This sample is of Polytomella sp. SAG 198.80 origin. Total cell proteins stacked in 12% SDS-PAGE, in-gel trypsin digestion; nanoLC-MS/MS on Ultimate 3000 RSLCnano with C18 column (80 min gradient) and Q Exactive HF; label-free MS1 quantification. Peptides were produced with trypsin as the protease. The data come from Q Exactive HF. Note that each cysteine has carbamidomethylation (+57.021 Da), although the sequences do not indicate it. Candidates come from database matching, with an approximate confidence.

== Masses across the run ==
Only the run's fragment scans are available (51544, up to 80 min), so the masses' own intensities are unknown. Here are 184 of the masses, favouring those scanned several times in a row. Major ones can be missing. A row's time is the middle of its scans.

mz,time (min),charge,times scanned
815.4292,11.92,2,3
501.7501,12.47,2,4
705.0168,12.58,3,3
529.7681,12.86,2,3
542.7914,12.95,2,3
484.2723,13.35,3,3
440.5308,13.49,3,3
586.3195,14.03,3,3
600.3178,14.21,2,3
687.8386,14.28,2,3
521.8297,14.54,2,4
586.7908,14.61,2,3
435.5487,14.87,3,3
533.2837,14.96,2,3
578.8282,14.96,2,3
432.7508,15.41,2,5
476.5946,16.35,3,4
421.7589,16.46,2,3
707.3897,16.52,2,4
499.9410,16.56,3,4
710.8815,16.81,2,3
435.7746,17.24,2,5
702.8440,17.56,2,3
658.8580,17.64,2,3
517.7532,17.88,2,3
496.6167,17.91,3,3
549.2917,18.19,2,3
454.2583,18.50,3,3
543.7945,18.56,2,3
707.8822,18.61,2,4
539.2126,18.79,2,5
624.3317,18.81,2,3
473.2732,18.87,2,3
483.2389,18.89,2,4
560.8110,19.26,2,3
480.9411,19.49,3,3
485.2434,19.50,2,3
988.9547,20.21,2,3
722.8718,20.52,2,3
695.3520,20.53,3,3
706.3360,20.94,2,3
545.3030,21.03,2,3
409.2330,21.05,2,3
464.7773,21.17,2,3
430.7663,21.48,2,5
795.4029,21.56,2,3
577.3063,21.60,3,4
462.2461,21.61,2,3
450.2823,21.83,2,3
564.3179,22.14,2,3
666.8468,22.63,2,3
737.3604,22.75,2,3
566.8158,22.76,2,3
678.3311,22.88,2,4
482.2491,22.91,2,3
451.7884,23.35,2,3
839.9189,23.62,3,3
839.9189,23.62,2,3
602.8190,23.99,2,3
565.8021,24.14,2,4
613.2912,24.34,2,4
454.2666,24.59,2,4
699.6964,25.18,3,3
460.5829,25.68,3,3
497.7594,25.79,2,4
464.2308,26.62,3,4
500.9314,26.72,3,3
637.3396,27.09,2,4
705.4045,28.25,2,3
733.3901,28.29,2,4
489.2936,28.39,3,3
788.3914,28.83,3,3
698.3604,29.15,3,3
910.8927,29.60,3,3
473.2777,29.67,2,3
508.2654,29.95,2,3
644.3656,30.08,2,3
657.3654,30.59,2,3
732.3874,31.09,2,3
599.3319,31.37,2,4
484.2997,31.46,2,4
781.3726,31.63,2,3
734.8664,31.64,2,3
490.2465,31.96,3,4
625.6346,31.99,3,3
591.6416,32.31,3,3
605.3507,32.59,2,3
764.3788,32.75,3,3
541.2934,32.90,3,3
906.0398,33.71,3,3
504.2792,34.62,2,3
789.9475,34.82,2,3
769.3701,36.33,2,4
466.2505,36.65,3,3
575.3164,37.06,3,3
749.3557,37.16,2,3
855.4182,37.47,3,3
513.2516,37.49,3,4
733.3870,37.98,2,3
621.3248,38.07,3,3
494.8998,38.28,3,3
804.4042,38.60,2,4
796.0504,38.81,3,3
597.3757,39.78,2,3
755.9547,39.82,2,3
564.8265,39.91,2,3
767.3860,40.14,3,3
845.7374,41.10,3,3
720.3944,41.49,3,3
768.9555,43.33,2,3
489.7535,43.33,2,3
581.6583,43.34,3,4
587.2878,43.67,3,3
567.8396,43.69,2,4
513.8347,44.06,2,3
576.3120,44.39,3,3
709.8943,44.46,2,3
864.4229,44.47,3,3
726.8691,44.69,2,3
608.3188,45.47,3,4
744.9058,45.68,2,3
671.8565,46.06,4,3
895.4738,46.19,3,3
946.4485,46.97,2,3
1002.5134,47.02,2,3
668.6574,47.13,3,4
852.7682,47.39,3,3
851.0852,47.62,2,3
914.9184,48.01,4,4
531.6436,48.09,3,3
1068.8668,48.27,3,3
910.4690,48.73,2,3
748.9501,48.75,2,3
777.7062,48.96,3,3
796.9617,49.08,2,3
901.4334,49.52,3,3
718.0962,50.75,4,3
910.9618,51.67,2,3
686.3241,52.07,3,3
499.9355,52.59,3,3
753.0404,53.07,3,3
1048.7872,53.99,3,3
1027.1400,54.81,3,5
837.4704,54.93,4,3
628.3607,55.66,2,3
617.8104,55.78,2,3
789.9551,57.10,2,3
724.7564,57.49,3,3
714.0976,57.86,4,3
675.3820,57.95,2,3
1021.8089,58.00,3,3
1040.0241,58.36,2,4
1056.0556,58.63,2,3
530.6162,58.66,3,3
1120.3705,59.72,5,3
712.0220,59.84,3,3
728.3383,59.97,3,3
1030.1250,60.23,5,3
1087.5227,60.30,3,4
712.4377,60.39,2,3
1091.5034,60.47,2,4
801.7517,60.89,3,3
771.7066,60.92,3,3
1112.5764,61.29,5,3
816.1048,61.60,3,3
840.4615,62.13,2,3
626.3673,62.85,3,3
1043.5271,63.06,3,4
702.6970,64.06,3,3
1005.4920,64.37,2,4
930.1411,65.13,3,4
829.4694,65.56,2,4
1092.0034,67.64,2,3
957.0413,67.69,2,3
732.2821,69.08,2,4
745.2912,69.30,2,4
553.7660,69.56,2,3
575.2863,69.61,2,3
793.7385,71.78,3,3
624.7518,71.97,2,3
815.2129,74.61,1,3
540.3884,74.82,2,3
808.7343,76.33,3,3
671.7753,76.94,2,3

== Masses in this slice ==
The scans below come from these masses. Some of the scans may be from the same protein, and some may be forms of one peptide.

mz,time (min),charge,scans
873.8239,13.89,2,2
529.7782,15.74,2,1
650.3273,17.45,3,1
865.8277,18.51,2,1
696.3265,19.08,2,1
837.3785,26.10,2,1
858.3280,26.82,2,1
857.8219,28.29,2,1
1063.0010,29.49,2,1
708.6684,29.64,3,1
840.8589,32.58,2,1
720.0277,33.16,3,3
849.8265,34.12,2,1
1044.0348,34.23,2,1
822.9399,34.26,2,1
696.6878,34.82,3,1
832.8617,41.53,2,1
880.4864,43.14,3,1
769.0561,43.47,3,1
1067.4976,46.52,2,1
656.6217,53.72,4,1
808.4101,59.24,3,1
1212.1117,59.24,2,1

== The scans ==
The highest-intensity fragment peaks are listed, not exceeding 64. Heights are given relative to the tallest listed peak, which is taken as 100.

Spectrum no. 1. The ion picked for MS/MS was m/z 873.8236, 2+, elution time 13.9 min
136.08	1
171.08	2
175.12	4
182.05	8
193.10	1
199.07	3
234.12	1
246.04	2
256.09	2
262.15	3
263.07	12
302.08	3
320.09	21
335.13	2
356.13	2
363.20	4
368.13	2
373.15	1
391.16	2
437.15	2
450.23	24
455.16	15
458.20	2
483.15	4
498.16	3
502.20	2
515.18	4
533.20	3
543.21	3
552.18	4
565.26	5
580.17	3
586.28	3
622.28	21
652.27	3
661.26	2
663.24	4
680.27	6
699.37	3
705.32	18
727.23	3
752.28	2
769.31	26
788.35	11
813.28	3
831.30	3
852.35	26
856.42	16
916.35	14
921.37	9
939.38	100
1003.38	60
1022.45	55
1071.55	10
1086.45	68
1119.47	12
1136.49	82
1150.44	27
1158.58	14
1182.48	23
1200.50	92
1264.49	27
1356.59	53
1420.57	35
Matches:
1. DM[Oxidation]GYNFSM[Dioxidation]MGDSTSR, probability 0.50
2. DM[Oxidation]GYNFSMM[Dioxidation]GDSTSR, probability 0.35
From: H(+)-transporting two-sector ATPase (PPAR00522_LOCUS7494, A0A6U0VAK8, Polytomella parva)
Matched peaks under the best match: immonium Y 136.08; y1 175.12; b2-CH4SO 199.07; b3-CH4SO 256.09; y2 262.15; b2 263.07; b3-H2O 302.08; b3 320.09; int. GYN 335.13; y3 363.20; int. M[Oxidation]GY 368.13; y4 450.23; a4 455.16; b4 483.15; y9++ 502.20; b5-CH4SO 533.20; y5 565.26; b5-NH3 580.17; y6 622.28; b6-CH4SO 680.27; b6-NH3 727.23; b7-H2O 813.28; b7 831.30; y8 916.35; y9 1003.38; y10 1150.44; y11 1264.49

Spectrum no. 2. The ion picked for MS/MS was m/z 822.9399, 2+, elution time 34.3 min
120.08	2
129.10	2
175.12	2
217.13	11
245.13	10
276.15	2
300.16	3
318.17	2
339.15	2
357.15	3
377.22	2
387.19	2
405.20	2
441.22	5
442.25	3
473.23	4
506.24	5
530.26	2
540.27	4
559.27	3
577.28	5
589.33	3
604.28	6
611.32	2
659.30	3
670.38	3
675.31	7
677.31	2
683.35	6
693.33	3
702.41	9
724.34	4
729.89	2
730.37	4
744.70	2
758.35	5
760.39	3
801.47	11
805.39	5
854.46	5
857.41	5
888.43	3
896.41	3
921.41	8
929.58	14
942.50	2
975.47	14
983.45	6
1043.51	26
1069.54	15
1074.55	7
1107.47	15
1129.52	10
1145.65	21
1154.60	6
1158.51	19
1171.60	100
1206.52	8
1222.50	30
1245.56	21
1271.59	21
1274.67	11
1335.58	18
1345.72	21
Matches:
1. DALAETDKVILETAR, probability 0.99
From: H(+)-transporting two-sector ATPase (PPAR00522_LOCUS7494, A0A6U0VAK8, Polytomella parva)
Matched peaks: y1 175.12; b3 300.16; y5 589.33; y6 702.41; y13++ 729.89; y7 801.47; y8 929.58; y10 1145.65; y11 1274.67; y12 1345.72

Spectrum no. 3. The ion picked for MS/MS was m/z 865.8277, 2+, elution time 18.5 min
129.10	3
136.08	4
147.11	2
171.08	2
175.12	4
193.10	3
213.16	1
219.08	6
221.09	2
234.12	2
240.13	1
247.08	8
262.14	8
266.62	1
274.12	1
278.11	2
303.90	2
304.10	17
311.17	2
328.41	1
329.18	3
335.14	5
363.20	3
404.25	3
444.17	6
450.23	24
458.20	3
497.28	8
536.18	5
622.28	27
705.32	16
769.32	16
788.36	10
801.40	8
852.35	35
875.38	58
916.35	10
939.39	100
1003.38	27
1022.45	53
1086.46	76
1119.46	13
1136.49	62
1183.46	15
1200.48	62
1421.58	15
Matches:
1. DMGYNFSM[Oxidation]M[Oxidation]GDSTSR, probability 0.99
From: H(+)-transporting two-sector ATPase (PPAR00522_LOCUS7494, A0A6U0VAK8, Polytomella parva)
Matched peaks: immonium Y 136.08; y1 175.12; a2 219.08; b2 247.08; b3 304.10; y3 363.20; y4 450.23; y6 622.28; y7-CH4SO 705.32; y7 769.32; y8-CH4SO 852.35; y8 916.35; y9-CH4SO 939.39; y9 1003.38; y10-CH4SO 1086.46

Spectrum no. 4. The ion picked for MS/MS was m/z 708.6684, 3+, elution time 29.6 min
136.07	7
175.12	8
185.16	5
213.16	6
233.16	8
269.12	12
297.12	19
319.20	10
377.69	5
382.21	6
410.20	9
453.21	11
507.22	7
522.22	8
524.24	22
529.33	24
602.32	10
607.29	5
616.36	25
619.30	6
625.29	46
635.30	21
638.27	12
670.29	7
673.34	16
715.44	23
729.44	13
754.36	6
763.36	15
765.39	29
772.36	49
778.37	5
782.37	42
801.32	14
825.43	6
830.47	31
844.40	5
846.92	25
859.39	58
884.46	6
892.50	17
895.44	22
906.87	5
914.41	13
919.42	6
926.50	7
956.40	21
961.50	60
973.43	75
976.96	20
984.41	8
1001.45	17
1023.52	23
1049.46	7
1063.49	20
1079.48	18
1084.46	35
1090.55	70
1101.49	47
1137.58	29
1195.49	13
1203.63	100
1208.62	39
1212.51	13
Matches:
1. FIKDDYLQQNSFTAYDR, probability 0.99
From: H(+)-transporting two-sector ATPase (PPAR00522_LOCUS7494, A0A6U0VAK8, Polytomella parva)
Matched peaks: immonium Y 136.07; y1 175.12; a2 233.16; y3 453.21; y4-NH3 507.22; int. KDDY 522.22; y4 524.24; b5 619.30; y5 625.29; y6 772.36; b6 782.37; y7 859.39; b7 895.44; y8-NH3 956.40; y8 973.43; y9-NH3 1084.46; y9 1101.49; y10-NH3 1212.51

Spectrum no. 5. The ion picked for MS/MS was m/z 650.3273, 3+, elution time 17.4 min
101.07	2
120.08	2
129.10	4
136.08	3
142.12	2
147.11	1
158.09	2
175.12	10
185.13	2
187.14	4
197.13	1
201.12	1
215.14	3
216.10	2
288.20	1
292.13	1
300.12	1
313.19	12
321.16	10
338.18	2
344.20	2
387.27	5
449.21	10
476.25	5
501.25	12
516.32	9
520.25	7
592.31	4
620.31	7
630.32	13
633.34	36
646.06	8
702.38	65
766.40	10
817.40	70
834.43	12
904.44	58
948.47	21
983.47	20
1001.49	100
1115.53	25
Matches:
1. LTSQKFENPSDGEEVLR, probability 0.99
From: H(+)-transporting two-sector ATPase (PPAR00522_LOCUS7494, A0A6U0VAK8, Polytomella parva)
Matched peaks: immonium Q 101.07; immonium F 120.08; y1-NH3 158.09; y1 175.12; a2 187.14; b2-H2O 197.13; b2 215.14; int. SQ 216.10; y2 288.20; int. PSD 300.12; b6-H2O++ 344.20; y3 387.27; y9++ 501.25; y4 516.32; y6 702.38; y7 817.40; b7 834.43; y8 904.44; b8 948.47; y9-H2O 983.47; y9 1001.49; y10 1115.53

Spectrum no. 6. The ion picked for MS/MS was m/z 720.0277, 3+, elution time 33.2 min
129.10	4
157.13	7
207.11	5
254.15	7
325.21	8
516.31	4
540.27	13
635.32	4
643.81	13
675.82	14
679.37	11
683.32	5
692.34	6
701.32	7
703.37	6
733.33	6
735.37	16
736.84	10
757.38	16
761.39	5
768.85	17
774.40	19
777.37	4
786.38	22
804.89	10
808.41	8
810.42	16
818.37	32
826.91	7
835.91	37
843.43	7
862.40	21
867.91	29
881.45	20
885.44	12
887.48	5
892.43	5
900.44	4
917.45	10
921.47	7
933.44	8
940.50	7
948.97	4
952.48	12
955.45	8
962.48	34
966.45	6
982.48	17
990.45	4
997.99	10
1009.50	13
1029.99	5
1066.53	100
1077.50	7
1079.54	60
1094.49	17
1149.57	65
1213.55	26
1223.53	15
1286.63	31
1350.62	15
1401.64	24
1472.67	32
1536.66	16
Matches:
1. VAGPVVVADHM[Oxidation]GGAAMYELVR, probability 0.99
From: H(+)-transporting two-sector ATPase (PPAR00522_LOCUS7494, A0A6U0VAK8, Polytomella parva)
Matched peaks: int. GPV 254.15; y4 516.31; y12-CH4SO++ 643.81; y12++ 675.82; y5 679.37; y13-CH4SO++ 701.32; y13++ 733.33; y14-CH4SO++ 736.84; y14++ 768.85; y15-CH4SO++ 786.38; y6 810.42; y15++ 818.37; y16-CH4SO++ 835.91; y16++ 867.91; y7 881.45; y17-CH4SO++ 885.44; y17++ 917.45; y8 952.48; y9 1009.50; y20++ 1029.99; y10 1066.53; precursor++ 1079.54; b12 1149.57; y11 1213.55; y12-CH4SO 1286.63; y12 1350.62; y14 1536.66

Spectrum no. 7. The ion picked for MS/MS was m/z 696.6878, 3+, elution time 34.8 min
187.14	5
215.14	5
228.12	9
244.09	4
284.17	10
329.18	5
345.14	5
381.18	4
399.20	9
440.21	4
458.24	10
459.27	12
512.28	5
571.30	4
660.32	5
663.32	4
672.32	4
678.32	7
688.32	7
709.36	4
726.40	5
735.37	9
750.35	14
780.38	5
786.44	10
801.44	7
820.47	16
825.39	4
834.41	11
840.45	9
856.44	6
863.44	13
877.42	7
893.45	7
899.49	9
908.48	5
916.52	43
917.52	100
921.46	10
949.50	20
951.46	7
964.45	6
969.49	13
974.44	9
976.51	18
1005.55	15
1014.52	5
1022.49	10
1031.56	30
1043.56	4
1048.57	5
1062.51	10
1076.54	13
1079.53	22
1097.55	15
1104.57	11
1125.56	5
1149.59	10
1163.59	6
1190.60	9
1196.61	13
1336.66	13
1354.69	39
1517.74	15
Matches:
1. ITAGDIYGTVQENTLIN[Deamidated]HK, probability 0.98
From: H(+)-transporting two-sector ATPase (PPAR00522_LOCUS7494, A0A6U0VAK8, Polytomella parva)
Matched peaks: a2 187.14; b2 215.14; int. AGD 244.09; y2 284.17; int. TVQ 329.18; int. ENT 345.14; y3-H2O 381.18; y3 399.20; b5-H2O 440.21; y4 512.28; b6 571.30; y6 726.40; y7 840.45; y8 969.49; y9-H2O 1079.53; y9 1097.55; y10 1196.61; y12-H2O 1336.66; y12 1354.69; y13 1517.74

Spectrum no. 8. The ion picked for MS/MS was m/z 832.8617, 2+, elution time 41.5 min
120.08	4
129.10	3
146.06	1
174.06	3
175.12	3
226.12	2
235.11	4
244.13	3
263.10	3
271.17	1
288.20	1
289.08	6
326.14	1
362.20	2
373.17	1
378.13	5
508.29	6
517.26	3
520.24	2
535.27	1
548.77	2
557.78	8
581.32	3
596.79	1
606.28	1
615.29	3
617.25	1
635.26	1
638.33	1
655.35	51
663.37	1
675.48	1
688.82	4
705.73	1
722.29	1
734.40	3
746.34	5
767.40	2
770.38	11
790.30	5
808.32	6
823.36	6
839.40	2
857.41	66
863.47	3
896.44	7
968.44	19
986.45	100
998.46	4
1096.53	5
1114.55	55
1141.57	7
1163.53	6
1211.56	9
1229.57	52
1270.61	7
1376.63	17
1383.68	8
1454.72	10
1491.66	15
Matches:
1. [Acetyl]-MDFDKESDFGYIR, probability 0.99
From: H(+)-transporting two-sector ATPase (PPAR00522_LOCUS7494, A0A6U0VAK8, Polytomella parva)
Matched peaks: immonium F 120.08; a1 146.06; b1 174.06; y1 175.12; int. DF-CO 235.11; int. DK 244.13; int. DF 263.10; y2-NH3 271.17; y2 288.20; b2 289.08; int. DFD 378.13; y4 508.29; int. FDKE 520.24; y9-H2O++ 548.77; y9++ 557.78; y10-H2O++ 606.28; y10++ 615.29; y5 655.35; y11++ 688.82; y12++ 746.34; y6 770.38; b6-H2O 790.30; b6 808.32; y7-H2O 839.40; y7 857.41; y8-H2O 968.44; y8 986.45; y9-H2O 1096.53; y9 1114.55; y10-H2O 1211.56; y10 1229.57; y11 1376.63; y12 1491.66

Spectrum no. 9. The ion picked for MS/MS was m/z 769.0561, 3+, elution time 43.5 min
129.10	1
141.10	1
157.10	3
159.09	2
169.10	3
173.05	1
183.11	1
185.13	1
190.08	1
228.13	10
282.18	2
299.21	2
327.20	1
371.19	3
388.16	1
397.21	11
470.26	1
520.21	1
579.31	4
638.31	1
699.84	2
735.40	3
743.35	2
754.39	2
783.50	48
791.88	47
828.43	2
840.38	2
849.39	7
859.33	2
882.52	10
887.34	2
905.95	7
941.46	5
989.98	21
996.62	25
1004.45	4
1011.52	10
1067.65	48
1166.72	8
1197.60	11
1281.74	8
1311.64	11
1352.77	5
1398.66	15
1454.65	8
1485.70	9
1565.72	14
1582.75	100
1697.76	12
Matches:
1. GVAVPALDPSSNWEFRPTSFK, probability 0.99
From: H(+)-transporting two-sector ATPase (PPAR00522_LOCUS7494, A0A6U0VAK8, Polytomella parva)
Matched peaks: a2 129.10; int. PA-CO 141.10; b2 157.10; immonium W 159.09; int. PA 169.10; int. AL 185.13; b3 228.13; int. PAL 282.18; a4 299.21; b4 327.20; int. SNW 388.16; int. PALD 397.21; y5 579.31; y11++ 699.84; y6 735.40; y12++ 743.35; y13++ 791.88; y14-H2O++ 840.38; y14++ 849.39; y16++ 941.46; y17++ 989.98; y8 1011.52; y9 1197.60; y10 1311.64; y11 1398.66; y12 1485.70; y13-NH3 1565.72; y13 1582.75; y14 1697.76

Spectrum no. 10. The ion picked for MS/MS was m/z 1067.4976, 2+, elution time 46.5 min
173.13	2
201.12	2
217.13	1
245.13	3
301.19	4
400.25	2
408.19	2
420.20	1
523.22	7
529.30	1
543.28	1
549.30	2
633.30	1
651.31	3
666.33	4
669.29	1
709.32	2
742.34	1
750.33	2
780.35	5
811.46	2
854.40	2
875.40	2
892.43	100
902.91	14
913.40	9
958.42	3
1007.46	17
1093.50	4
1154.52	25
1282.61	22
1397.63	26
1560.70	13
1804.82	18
Matches:
1. SLEPFYDKFDPEFVNMR, probability 0.99
From: H(+)-transporting two-sector ATPase (PPAR00522_LOCUS7494, A0A6U0VAK8, Polytomella parva)
Matched peaks: a2 173.13; b2 201.12; int. PF-CO 217.13; int. PF 245.13; int. PFY 408.19; y3 420.20; int. PFYD 523.22; y10-NH3++ 633.30; int. PFYDK 651.31; y5 666.33; y13++ 854.40; y7-NH3 875.40; y7 892.43; y14++ 902.91; y15-H2O++ 958.42; y8 1007.46; y9 1154.52; y10 1282.61; y11 1397.63; y12 1560.70; y14 1804.82

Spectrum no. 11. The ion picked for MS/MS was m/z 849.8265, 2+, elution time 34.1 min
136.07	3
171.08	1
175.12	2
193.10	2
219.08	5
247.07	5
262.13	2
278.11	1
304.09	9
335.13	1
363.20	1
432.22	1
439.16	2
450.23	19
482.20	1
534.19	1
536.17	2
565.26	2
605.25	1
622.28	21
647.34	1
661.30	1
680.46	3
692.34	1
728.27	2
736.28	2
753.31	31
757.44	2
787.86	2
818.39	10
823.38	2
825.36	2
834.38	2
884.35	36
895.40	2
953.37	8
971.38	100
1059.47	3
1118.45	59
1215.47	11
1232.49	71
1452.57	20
Compared with scan 3, the neutral mass is about 32.00 Da lighter. Recurring here: scan 3's b2, b3, y1, y3, y4 and y6. Moved by the same mass: that scan's y8 to 884.35, y9 to 971.38.
Matches:
1. DMGYNFSMMGDSTSR, probability 0.99
From: H(+)-transporting two-sector ATPase (PPAR00522_LOCUS7494, A0A6U0VAK8, Polytomella parva)
Matched peaks: immonium Y 136.07; y1 175.12; a2 219.08; b2 247.07; int. YN 278.11; b3 304.09; int. GYN 335.13; y3 363.20; y4-H2O 432.22; y4 450.23; y5 565.26; y6-NH3 605.25; y6 622.28; b6 728.27; y7 753.31; y8 884.35; y9-H2O 953.37; y9 971.38; y10 1118.45; y11-NH3 1215.47; y11 1232.49; y13 1452.57

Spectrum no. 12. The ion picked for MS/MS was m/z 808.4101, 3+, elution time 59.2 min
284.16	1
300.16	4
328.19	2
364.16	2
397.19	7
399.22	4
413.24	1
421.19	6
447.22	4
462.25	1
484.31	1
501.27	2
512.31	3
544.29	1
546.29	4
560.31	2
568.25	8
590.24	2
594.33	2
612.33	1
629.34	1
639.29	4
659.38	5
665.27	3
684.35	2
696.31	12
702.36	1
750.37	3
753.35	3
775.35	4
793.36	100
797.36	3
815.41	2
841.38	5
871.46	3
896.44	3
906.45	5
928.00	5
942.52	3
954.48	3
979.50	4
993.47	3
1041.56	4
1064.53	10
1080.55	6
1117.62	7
Matches:
1. VLDALFPSVLGGTCSIPGAFGCGK, probability 0.99
From: H(+)-transporting two-sector ATPase (PPAR00522_LOCUS7494, A0A6U0VAK8, Polytomella parva)
Matched peaks: int. PSV 284.16; int. LDA 300.16; b3 328.19; y3 364.16; y8++ 397.19; b4 399.22; int. LDAL 413.24; y4 421.19; int. DALF 447.22; a5 484.31; b5 512.31; y5 568.25; int. PGAFGC 590.24; y6 639.29; b6 659.38; y7 696.31; y8 793.36; y9 906.45; b9 942.52

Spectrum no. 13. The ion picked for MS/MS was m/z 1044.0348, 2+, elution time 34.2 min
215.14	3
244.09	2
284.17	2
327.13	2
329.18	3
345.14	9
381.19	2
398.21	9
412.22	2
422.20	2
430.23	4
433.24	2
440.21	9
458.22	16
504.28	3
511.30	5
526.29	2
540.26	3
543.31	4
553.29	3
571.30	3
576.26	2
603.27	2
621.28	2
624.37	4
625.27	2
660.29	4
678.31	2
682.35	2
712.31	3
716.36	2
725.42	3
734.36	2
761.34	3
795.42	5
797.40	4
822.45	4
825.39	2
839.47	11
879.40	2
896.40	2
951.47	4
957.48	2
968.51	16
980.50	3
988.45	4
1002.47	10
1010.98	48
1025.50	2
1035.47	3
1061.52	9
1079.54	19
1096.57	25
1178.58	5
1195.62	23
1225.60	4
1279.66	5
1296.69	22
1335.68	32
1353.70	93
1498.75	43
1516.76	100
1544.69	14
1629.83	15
Relative to scan 7, this peptide measures about 0.99 Da lighter. Recurring here: that scan's b2, b6 and y2. Shifted by that mass: that scan's y3 to 398.21, y4 to 511.30, y6 to 725.42, y7 to 839.47, y8 to 968.51.
Matches:
1. ITAGDIYGTVQENTLINHK, probability 0.99
From: H(+)-transporting two-sector ATPase (PPAR00522_LOCUS7494, A0A6U0VAK8, Polytomella parva)
Matched peaks: b2 215.14; int. EN 244.09; y2 284.17; int. ENT-H2O 327.13; int. TVQ 329.18; int. ENT 345.14; y3-NH3 381.19; y3 398.21; a5 430.23; b5-H2O 440.21; b5 458.22; y4 511.30; a6 543.31; b6-H2O 553.29; b6 571.30; y5 624.37; b7-H2O 716.36; y6 725.42; b7 734.36; y7-NH3 822.45; y7 839.47; y8-NH3 951.47; y8 968.51; y9-NH3 1079.54; y9 1096.57; y10 1195.62; y11-NH3 1279.66; y11 1296.69; y12-H2O 1335.68; y12 1353.70; y13-H2O 1498.75; y13 1516.76; y14 1629.83

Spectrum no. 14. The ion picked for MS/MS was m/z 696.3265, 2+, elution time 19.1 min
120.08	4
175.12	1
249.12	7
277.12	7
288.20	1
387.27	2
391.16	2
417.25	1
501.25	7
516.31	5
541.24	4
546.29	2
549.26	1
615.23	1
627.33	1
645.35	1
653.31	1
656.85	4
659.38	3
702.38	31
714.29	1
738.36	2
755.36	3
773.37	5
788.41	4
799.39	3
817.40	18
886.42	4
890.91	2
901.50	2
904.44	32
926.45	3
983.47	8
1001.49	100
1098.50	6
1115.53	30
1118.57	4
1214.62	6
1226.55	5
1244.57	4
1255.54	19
Against scan 5, this peptide measures about 557.32 Da lighter. Recurring here: that scan's y3, y4, y6, y7, y8, y9, y9++ and y10. Shifted by that mass: that scan's b8 to 391.16 (b3 here).
Matches:
1. FENPSDGEEVLR, probability 0.99
From: H(+)-transporting two-sector ATPase (PPAR00522_LOCUS7494, A0A6U0VAK8, Polytomella parva)
Matched peaks: immonium F 120.08; y1 175.12; a2 249.12; b2 277.12; y2 288.20; y3 387.27; b3 391.16; y9++ 501.25; y4 516.31; int. PSDGEE 615.23; y5 645.35; y6 702.38; y7-H2O 799.39; y7 817.40; y8-H2O 886.42; y8 904.44; y9-H2O 983.47; y9 1001.49; y10-NH3 1098.50; y10 1115.53; y11 1244.57

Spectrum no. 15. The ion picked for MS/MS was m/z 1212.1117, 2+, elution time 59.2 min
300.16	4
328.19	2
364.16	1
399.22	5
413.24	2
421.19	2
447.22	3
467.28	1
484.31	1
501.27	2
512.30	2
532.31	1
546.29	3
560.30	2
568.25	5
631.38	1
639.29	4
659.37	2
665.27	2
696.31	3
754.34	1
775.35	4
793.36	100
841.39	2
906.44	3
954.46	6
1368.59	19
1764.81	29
The same neutral mass as scan 12, in a different charge state and at about the same time. The peaks in common include scan 12's b6, y3, y4, y5, y6, y7, y8 and y9.
Matches:
1. VLDALFPSVLGGTCSIPGAFGCGK, probability 0.99
From: H(+)-transporting two-sector ATPase (PPAR00522_LOCUS7494, A0A6U0VAK8, Polytomella parva)
Matched peaks: int. LDA 300.16; b3 328.19; y3 364.16; b4 399.22; int. LDAL 413.24; y4 421.19; int. DALF 447.22; a5 484.31; b5 512.30; y5 568.25; a6 631.38; y6 639.29; b6 659.37; y7 696.31; y8 793.36; y9 906.44; y14 1368.59; y18 1764.81

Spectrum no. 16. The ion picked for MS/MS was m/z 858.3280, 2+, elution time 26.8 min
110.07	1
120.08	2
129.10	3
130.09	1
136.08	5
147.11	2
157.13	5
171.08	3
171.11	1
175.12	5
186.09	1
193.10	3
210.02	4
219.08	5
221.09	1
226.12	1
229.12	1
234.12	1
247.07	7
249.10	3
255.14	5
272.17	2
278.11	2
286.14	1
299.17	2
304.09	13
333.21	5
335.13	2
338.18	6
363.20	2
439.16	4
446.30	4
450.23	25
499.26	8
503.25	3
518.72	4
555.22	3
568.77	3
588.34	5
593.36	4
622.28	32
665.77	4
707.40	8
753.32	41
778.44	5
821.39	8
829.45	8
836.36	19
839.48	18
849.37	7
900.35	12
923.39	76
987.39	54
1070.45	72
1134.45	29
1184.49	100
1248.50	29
Matches:
1. DMGYNFSM[Oxidation]MGDSTSR isolated at M+1, probability 0.98
From: H(+)-transporting two-sector ATPase (PPAR00522_LOCUS7494, A0A6U0VAK8, Polytomella parva)
Matched peaks: immonium F 120.08; immonium Y 136.08; y1 175.12; a2 219.08; b2 247.07; b3 304.09; int. GYN 335.13; y3 363.20; y4 450.23; y6 622.28; y7 753.32; y8-CH4SO 836.36; y8 900.35; y9-CH4SO 923.39; y9 987.39; y10-CH4SO 1070.45; y10 1134.45; y11-CH4SO 1184.49; y11 1248.50

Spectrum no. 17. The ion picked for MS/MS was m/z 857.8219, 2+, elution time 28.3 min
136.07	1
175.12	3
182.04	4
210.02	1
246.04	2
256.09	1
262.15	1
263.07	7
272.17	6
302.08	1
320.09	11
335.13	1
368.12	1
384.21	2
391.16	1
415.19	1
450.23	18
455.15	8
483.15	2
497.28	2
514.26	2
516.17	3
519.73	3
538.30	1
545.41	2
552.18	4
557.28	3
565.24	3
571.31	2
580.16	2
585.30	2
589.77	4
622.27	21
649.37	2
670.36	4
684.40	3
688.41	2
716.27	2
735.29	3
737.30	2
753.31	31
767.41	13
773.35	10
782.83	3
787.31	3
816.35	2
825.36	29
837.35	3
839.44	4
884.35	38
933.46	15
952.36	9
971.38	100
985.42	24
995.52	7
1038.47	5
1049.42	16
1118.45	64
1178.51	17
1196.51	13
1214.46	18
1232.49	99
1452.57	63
Compared with scan 3, this peptide measures about 16.01 Da lighter. Recurring here: scan 3's y1, y4 and y6. Moved by the same mass: that scan's y7 to 753.31.
Matches:
1. DM[Oxidation]GYNFSMMGDSTSR, probability 0.99
From: H(+)-transporting two-sector ATPase (PPAR00522_LOCUS7494, A0A6U0VAK8, Polytomella parva)
Matched peaks: immonium Y 136.07; y1 175.12; b3-CH4SO 256.09; y2 262.15; b2 263.07; b3-H2O 302.08; b3 320.09; int. GYN 335.13; int. M[Oxidation]GY 368.12; y4 450.23; a4 455.15; b4 483.15; b5-NH3 580.16; y6 622.27; y7 753.31; y8 884.35; y9 971.38; y10 1118.45; y11 1232.49; y13 1452.57

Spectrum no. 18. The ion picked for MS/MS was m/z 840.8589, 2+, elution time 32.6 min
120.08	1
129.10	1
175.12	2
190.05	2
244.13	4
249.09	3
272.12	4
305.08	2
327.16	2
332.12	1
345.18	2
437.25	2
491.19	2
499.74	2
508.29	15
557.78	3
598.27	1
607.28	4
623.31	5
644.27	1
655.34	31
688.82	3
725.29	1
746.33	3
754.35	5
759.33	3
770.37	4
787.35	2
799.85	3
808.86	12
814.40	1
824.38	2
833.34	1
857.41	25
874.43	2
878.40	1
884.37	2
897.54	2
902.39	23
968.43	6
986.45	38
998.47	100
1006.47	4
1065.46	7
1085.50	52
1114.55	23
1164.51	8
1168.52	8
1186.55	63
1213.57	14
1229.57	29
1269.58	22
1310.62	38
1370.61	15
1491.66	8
Compared with scan 8, this peptide measures about 15.99 Da heavier. Shared peaks include scan 8's y7, y8, y9, y9++, y10, y11++, y12 and y12++. Moved by the same mass: scan 8's b1 to 190.05, b2 to 305.08.
Matches:
1. [Acetyl]-M[Oxidation]DFDKESDFGYIR, probability 0.90
2. [Acetyl]-M[Oxidation]DFDKESFDGYIR, probability 0.05
From: H(+)-transporting two-sector ATPase (PPAR00522_LOCUS7494, A0A6U0VAK8, Polytomella parva)
Matched peaks under the best match: immonium F 120.08; y1 175.12; b1 190.05; b2 305.08; int. KES-H2O 327.16; int. KES 345.18; y4 508.29; y9++ 557.78; y11++ 688.82; y12++ 746.33; precursor-CH4SO++ 808.86; y7 857.41; y8-H2O 968.43; y8 986.45; y9 1114.55; y10 1229.57; y12 1491.66

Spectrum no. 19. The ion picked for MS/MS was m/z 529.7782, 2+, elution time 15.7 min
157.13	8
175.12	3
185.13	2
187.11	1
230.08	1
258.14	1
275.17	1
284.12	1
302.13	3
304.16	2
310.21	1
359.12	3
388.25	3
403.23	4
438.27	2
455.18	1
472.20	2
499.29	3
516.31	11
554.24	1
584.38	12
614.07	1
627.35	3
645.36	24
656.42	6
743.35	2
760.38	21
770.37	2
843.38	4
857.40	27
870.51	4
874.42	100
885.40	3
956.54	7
Matches:
1. AINDELVER, probability 0.99
From: H(+)-transporting two-sector ATPase (PPAR00522_LOCUS7494, A0A6U0VAK8, Polytomella parva)
Matched peaks: a2 157.13; y1 175.12; b2 185.13; int. ND 230.08; y2 304.16; int. NDE 359.12; y3 403.23; int. INDE 472.20; y4-NH3 499.29; y4 516.31; y5-H2O 627.35; y5 645.36; y6-NH3 743.35; y6 760.38; y7-NH3 857.40; y7 874.42
Probably co-isolated: VSDVAPVLQK (2+, m/z 528.31): b2 187.11; y2 275.17; b3 302.13; y3 388.25; y5 584.38; y9 956.54

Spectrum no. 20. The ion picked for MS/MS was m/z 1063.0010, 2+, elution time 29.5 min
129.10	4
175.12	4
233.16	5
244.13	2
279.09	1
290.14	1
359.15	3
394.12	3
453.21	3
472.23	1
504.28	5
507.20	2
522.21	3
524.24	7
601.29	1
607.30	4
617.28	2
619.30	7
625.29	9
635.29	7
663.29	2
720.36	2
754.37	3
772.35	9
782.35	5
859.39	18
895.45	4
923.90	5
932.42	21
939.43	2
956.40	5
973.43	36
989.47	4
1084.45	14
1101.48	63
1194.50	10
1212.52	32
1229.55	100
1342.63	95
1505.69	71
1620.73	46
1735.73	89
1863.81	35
Matches:
1. FIKDDYLQQNSFTAYDR isolated at M+1, probability 0.99
From: H(+)-transporting two-sector ATPase (PPAR00522_LOCUS7494, A0A6U0VAK8, Polytomella parva)
Matched peaks: y1 175.12; a2 233.16; int. KD 244.13; int. DY 279.09; y2 290.14; int. KDD 359.15; int. DDY 394.12; y3 453.21; int. IKDD 472.23; b4 504.28; int. DDYL 507.20; int. KDDY 522.21; y4 524.24; b5-H2O 601.29; b5 619.30; y5 625.29; y6 772.35; y7 859.39; b7 895.45; y15-NH3++ 923.90; y15++ 932.42; y8-NH3 956.40; y8 973.43; y9-NH3 1084.45; y9 1101.48; y10-NH3 1212.52; y10 1229.55; y11 1342.63; y12 1505.69; y13 1620.73; y14 1735.73

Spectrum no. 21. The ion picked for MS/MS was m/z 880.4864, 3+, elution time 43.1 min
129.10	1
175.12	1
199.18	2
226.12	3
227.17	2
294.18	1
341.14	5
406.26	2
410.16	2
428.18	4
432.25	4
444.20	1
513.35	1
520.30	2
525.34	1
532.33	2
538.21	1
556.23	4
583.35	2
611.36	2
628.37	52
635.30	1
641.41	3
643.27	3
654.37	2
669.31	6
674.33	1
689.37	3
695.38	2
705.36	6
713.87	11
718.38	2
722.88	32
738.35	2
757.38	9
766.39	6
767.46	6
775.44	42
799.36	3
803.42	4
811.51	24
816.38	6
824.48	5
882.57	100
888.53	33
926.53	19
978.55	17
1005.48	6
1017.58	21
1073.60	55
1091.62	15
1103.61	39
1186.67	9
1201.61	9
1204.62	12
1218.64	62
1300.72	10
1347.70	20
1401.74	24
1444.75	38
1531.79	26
Matches:
1. KPLSVELGPGIM[Oxidation]TNIFDGIQRPLK, probability 0.99
From: H(+)-transporting two-sector ATPase (PPAR00522_LOCUS7494, A0A6U0VAK8, Polytomella parva)
Matched peaks: y1-H2O 129.10; y7++ 406.26; y4 513.35; b5 525.34; y5 641.41; b6 654.37; b14-H2O++ 718.38; y13-NH3++ 766.39; b7 767.46; y7 811.51; b8 824.48; y8 926.53; b10 978.55; y9 1073.60; b11 1091.62; y10 1186.67; y11 1300.72; y13-NH3 1531.79

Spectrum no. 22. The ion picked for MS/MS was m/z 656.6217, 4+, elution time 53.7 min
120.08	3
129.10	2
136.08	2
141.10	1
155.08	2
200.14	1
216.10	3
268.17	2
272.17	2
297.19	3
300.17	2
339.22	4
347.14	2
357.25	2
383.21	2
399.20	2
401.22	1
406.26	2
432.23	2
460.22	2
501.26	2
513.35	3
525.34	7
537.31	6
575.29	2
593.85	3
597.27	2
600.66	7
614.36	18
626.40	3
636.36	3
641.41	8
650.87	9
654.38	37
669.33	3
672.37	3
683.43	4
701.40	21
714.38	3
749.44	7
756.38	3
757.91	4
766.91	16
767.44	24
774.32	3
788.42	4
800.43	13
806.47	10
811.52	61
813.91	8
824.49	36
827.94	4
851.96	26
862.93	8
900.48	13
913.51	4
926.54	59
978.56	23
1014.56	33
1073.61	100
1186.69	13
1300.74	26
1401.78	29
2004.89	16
Compared with scan 21, this peptide measures about 15.98 Da lighter. The peaks in common include that scan's y4, y5, y7, y7++, y8, y9, y10 and y11.
Matches:
1. KPLSVELGPGIMTNIFDGIQRPLK, probability 0.99
From: H(+)-transporting two-sector ATPase (PPAR00522_LOCUS7494, A0A6U0VAK8, Polytomella parva)
Matched peaks: immonium F 120.08; y1-H2O 129.10; int. GP 155.08; int. TN 216.10; int. LGP 268.17; int. MTN 347.14; y3 357.25; int. PGIM 399.20; y7++ 406.26; int. IMTN 460.22; y4 513.35; b5 525.34; y9++ 537.31; y10++ 593.85; y16+++ 600.66; b6-H2O 636.36; y5 641.41; y11++ 650.87; b6 654.38; y12++ 701.40; y13-H2O++ 757.91; y13++ 766.91; b8-H2O 806.47; y7 811.52; b8 824.49; y15++ 851.96; y8 926.54; b10 978.56; y9 1073.61; y10 1186.69; y11 1300.74; y12 1401.78
Probably co-isolated: LWTLWPQLEK (2+, m/z 657.37): b2 300.17; b3 401.22; y6 800.43; y7 913.51; y8 1014.56

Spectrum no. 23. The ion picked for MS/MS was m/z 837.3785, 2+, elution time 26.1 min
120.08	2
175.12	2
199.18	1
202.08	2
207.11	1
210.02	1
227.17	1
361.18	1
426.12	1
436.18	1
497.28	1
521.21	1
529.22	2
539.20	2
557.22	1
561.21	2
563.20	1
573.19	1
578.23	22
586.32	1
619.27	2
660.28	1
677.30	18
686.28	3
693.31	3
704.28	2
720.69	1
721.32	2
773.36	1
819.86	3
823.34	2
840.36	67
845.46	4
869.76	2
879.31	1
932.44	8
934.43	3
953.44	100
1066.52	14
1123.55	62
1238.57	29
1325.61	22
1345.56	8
Matches:
1. FSNSDGIIYVGCGER, probability 0.99
From: H(+)-transporting two-sector ATPase (PPAR00522_LOCUS7494, A0A6U0VAK8, Polytomella parva)
Matched peaks: immonium F 120.08; y1 175.12; int. II-CO 199.18; int. SN 202.08; a2 207.11; int. II 227.17; y3 361.18; b4 436.18; y4 521.21; y5-NH3 561.21; y5 578.23; y6-NH3 660.28; y6 677.30; a7 693.31; b7-NH3 704.28; b7 721.32; y7-NH3 823.34; y7 840.36; y8 953.44; y9 1066.52; y10 1123.55; y11 1238.57; y12 1325.61

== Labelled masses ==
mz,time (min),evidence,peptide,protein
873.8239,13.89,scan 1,DM[Oxidation]GYNFSM[Dioxidation]MGDSTSR (site uncertain),H(+)-transporting two-sector ATPase (A0A6U0VAK8)
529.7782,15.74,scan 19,AINDELVER,H(+)-transporting two-sector ATPase (A0A6U0VAK8)
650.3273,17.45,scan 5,LTSQKFENPSDGEEVLR,H(+)-transporting two-sector ATPase (A0A6U0VAK8)
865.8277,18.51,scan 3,DMGYNFSM[Oxidation]M[Oxidation]GDSTSR,H(+)-transporting two-sector ATPase (A0A6U0VAK8)
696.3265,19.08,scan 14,FENPSDGEEVLR,H(+)-transporting two-sector ATPase (A0A6U0VAK8)
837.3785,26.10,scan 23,FSNSDGIIYVGCGER,H(+)-transporting two-sector ATPase (A0A6U0VAK8)
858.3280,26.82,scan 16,DMGYNFSM[Oxidation]MGDSTSR isolated at M+1,H(+)-transporting two-sector ATPase (A0A6U0VAK8)
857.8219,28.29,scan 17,DM[Oxidation]GYNFSMMGDSTSR,H(+)-transporting two-sector ATPase (A0A6U0VAK8)
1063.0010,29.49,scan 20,FIKDDYLQQNSFTAYDR isolated at M+1,H(+)-transporting two-sector ATPase (A0A6U0VAK8)
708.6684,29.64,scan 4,FIKDDYLQQNSFTAYDR,H(+)-transporting two-sector ATPase (A0A6U0VAK8)
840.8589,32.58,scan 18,[Acetyl]-M[Oxidation]DFDKESDFGYIR,H(+)-transporting two-sector ATPase (A0A6U0VAK8)
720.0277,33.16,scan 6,VAGPVVVADHM[Oxidation]GGAAMYELVR,H(+)-transporting two-sector ATPase (A0A6U0VAK8)
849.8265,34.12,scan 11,DMGYNFSMMGDSTSR,H(+)-transporting two-sector ATPase (A0A6U0VAK8)
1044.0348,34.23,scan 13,ITAGDIYGTVQENTLINHK,H(+)-transporting two-sector ATPase (A0A6U0VAK8)
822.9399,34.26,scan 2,DALAETDKVILETAR,H(+)-transporting two-sector ATPase (A0A6U0VAK8)
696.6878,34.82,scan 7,ITAGDIYGTVQENTLIN[Deamidated]HK,H(+)-transporting two-sector ATPase (A0A6U0VAK8)
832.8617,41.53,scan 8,[Acetyl]-MDFDKESDFGYIR,H(+)-transporting two-sector ATPase (A0A6U0VAK8)
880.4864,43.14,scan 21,KPLSVELGPGIM[Oxidation]TNIFDGIQRPLK,H(+)-transporting two-sector ATPase (A0A6U0VAK8)
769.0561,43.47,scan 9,GVAVPALDPSSNWEFRPTSFK,H(+)-transporting two-sector ATPase (A0A6U0VAK8)
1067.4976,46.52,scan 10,SLEPFYDKFDPEFVNMR,H(+)-transporting two-sector ATPase (A0A6U0VAK8)
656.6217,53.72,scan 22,KPLSVELGPGIMTNIFDGIQRPLK,H(+)-transporting two-sector ATPase (A0A6U0VAK8)
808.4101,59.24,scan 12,VLDALFPSVLGGTCSIPGAFGCGK,H(+)-transporting two-sector ATPase (A0A6U0VAK8)
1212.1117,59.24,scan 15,VLDALFPSVLGGTCSIPGAFGCGK,H(+)-transporting two-sector ATPase (A0A6U0VAK8)

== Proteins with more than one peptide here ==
- Scans 1, 2, 3, 4, 5, 6, 7, 8, 9, 10, 11, 12, 13, 14, 15, 16, 17, 18, 19, 20, 21, 22 and 23: 14 peptides of H(+)-transporting two-sector ATPase (PPAR00522_LOCUS7494, A0A6U0VAK8, Polytomella parva). These scans cover residues 1-13, 15-35, 75-98, 112-132, 137-155, 223-246, 256-270, 330-344, 451-467, 490-521, 575-591 and 596-604 of its 608 residues.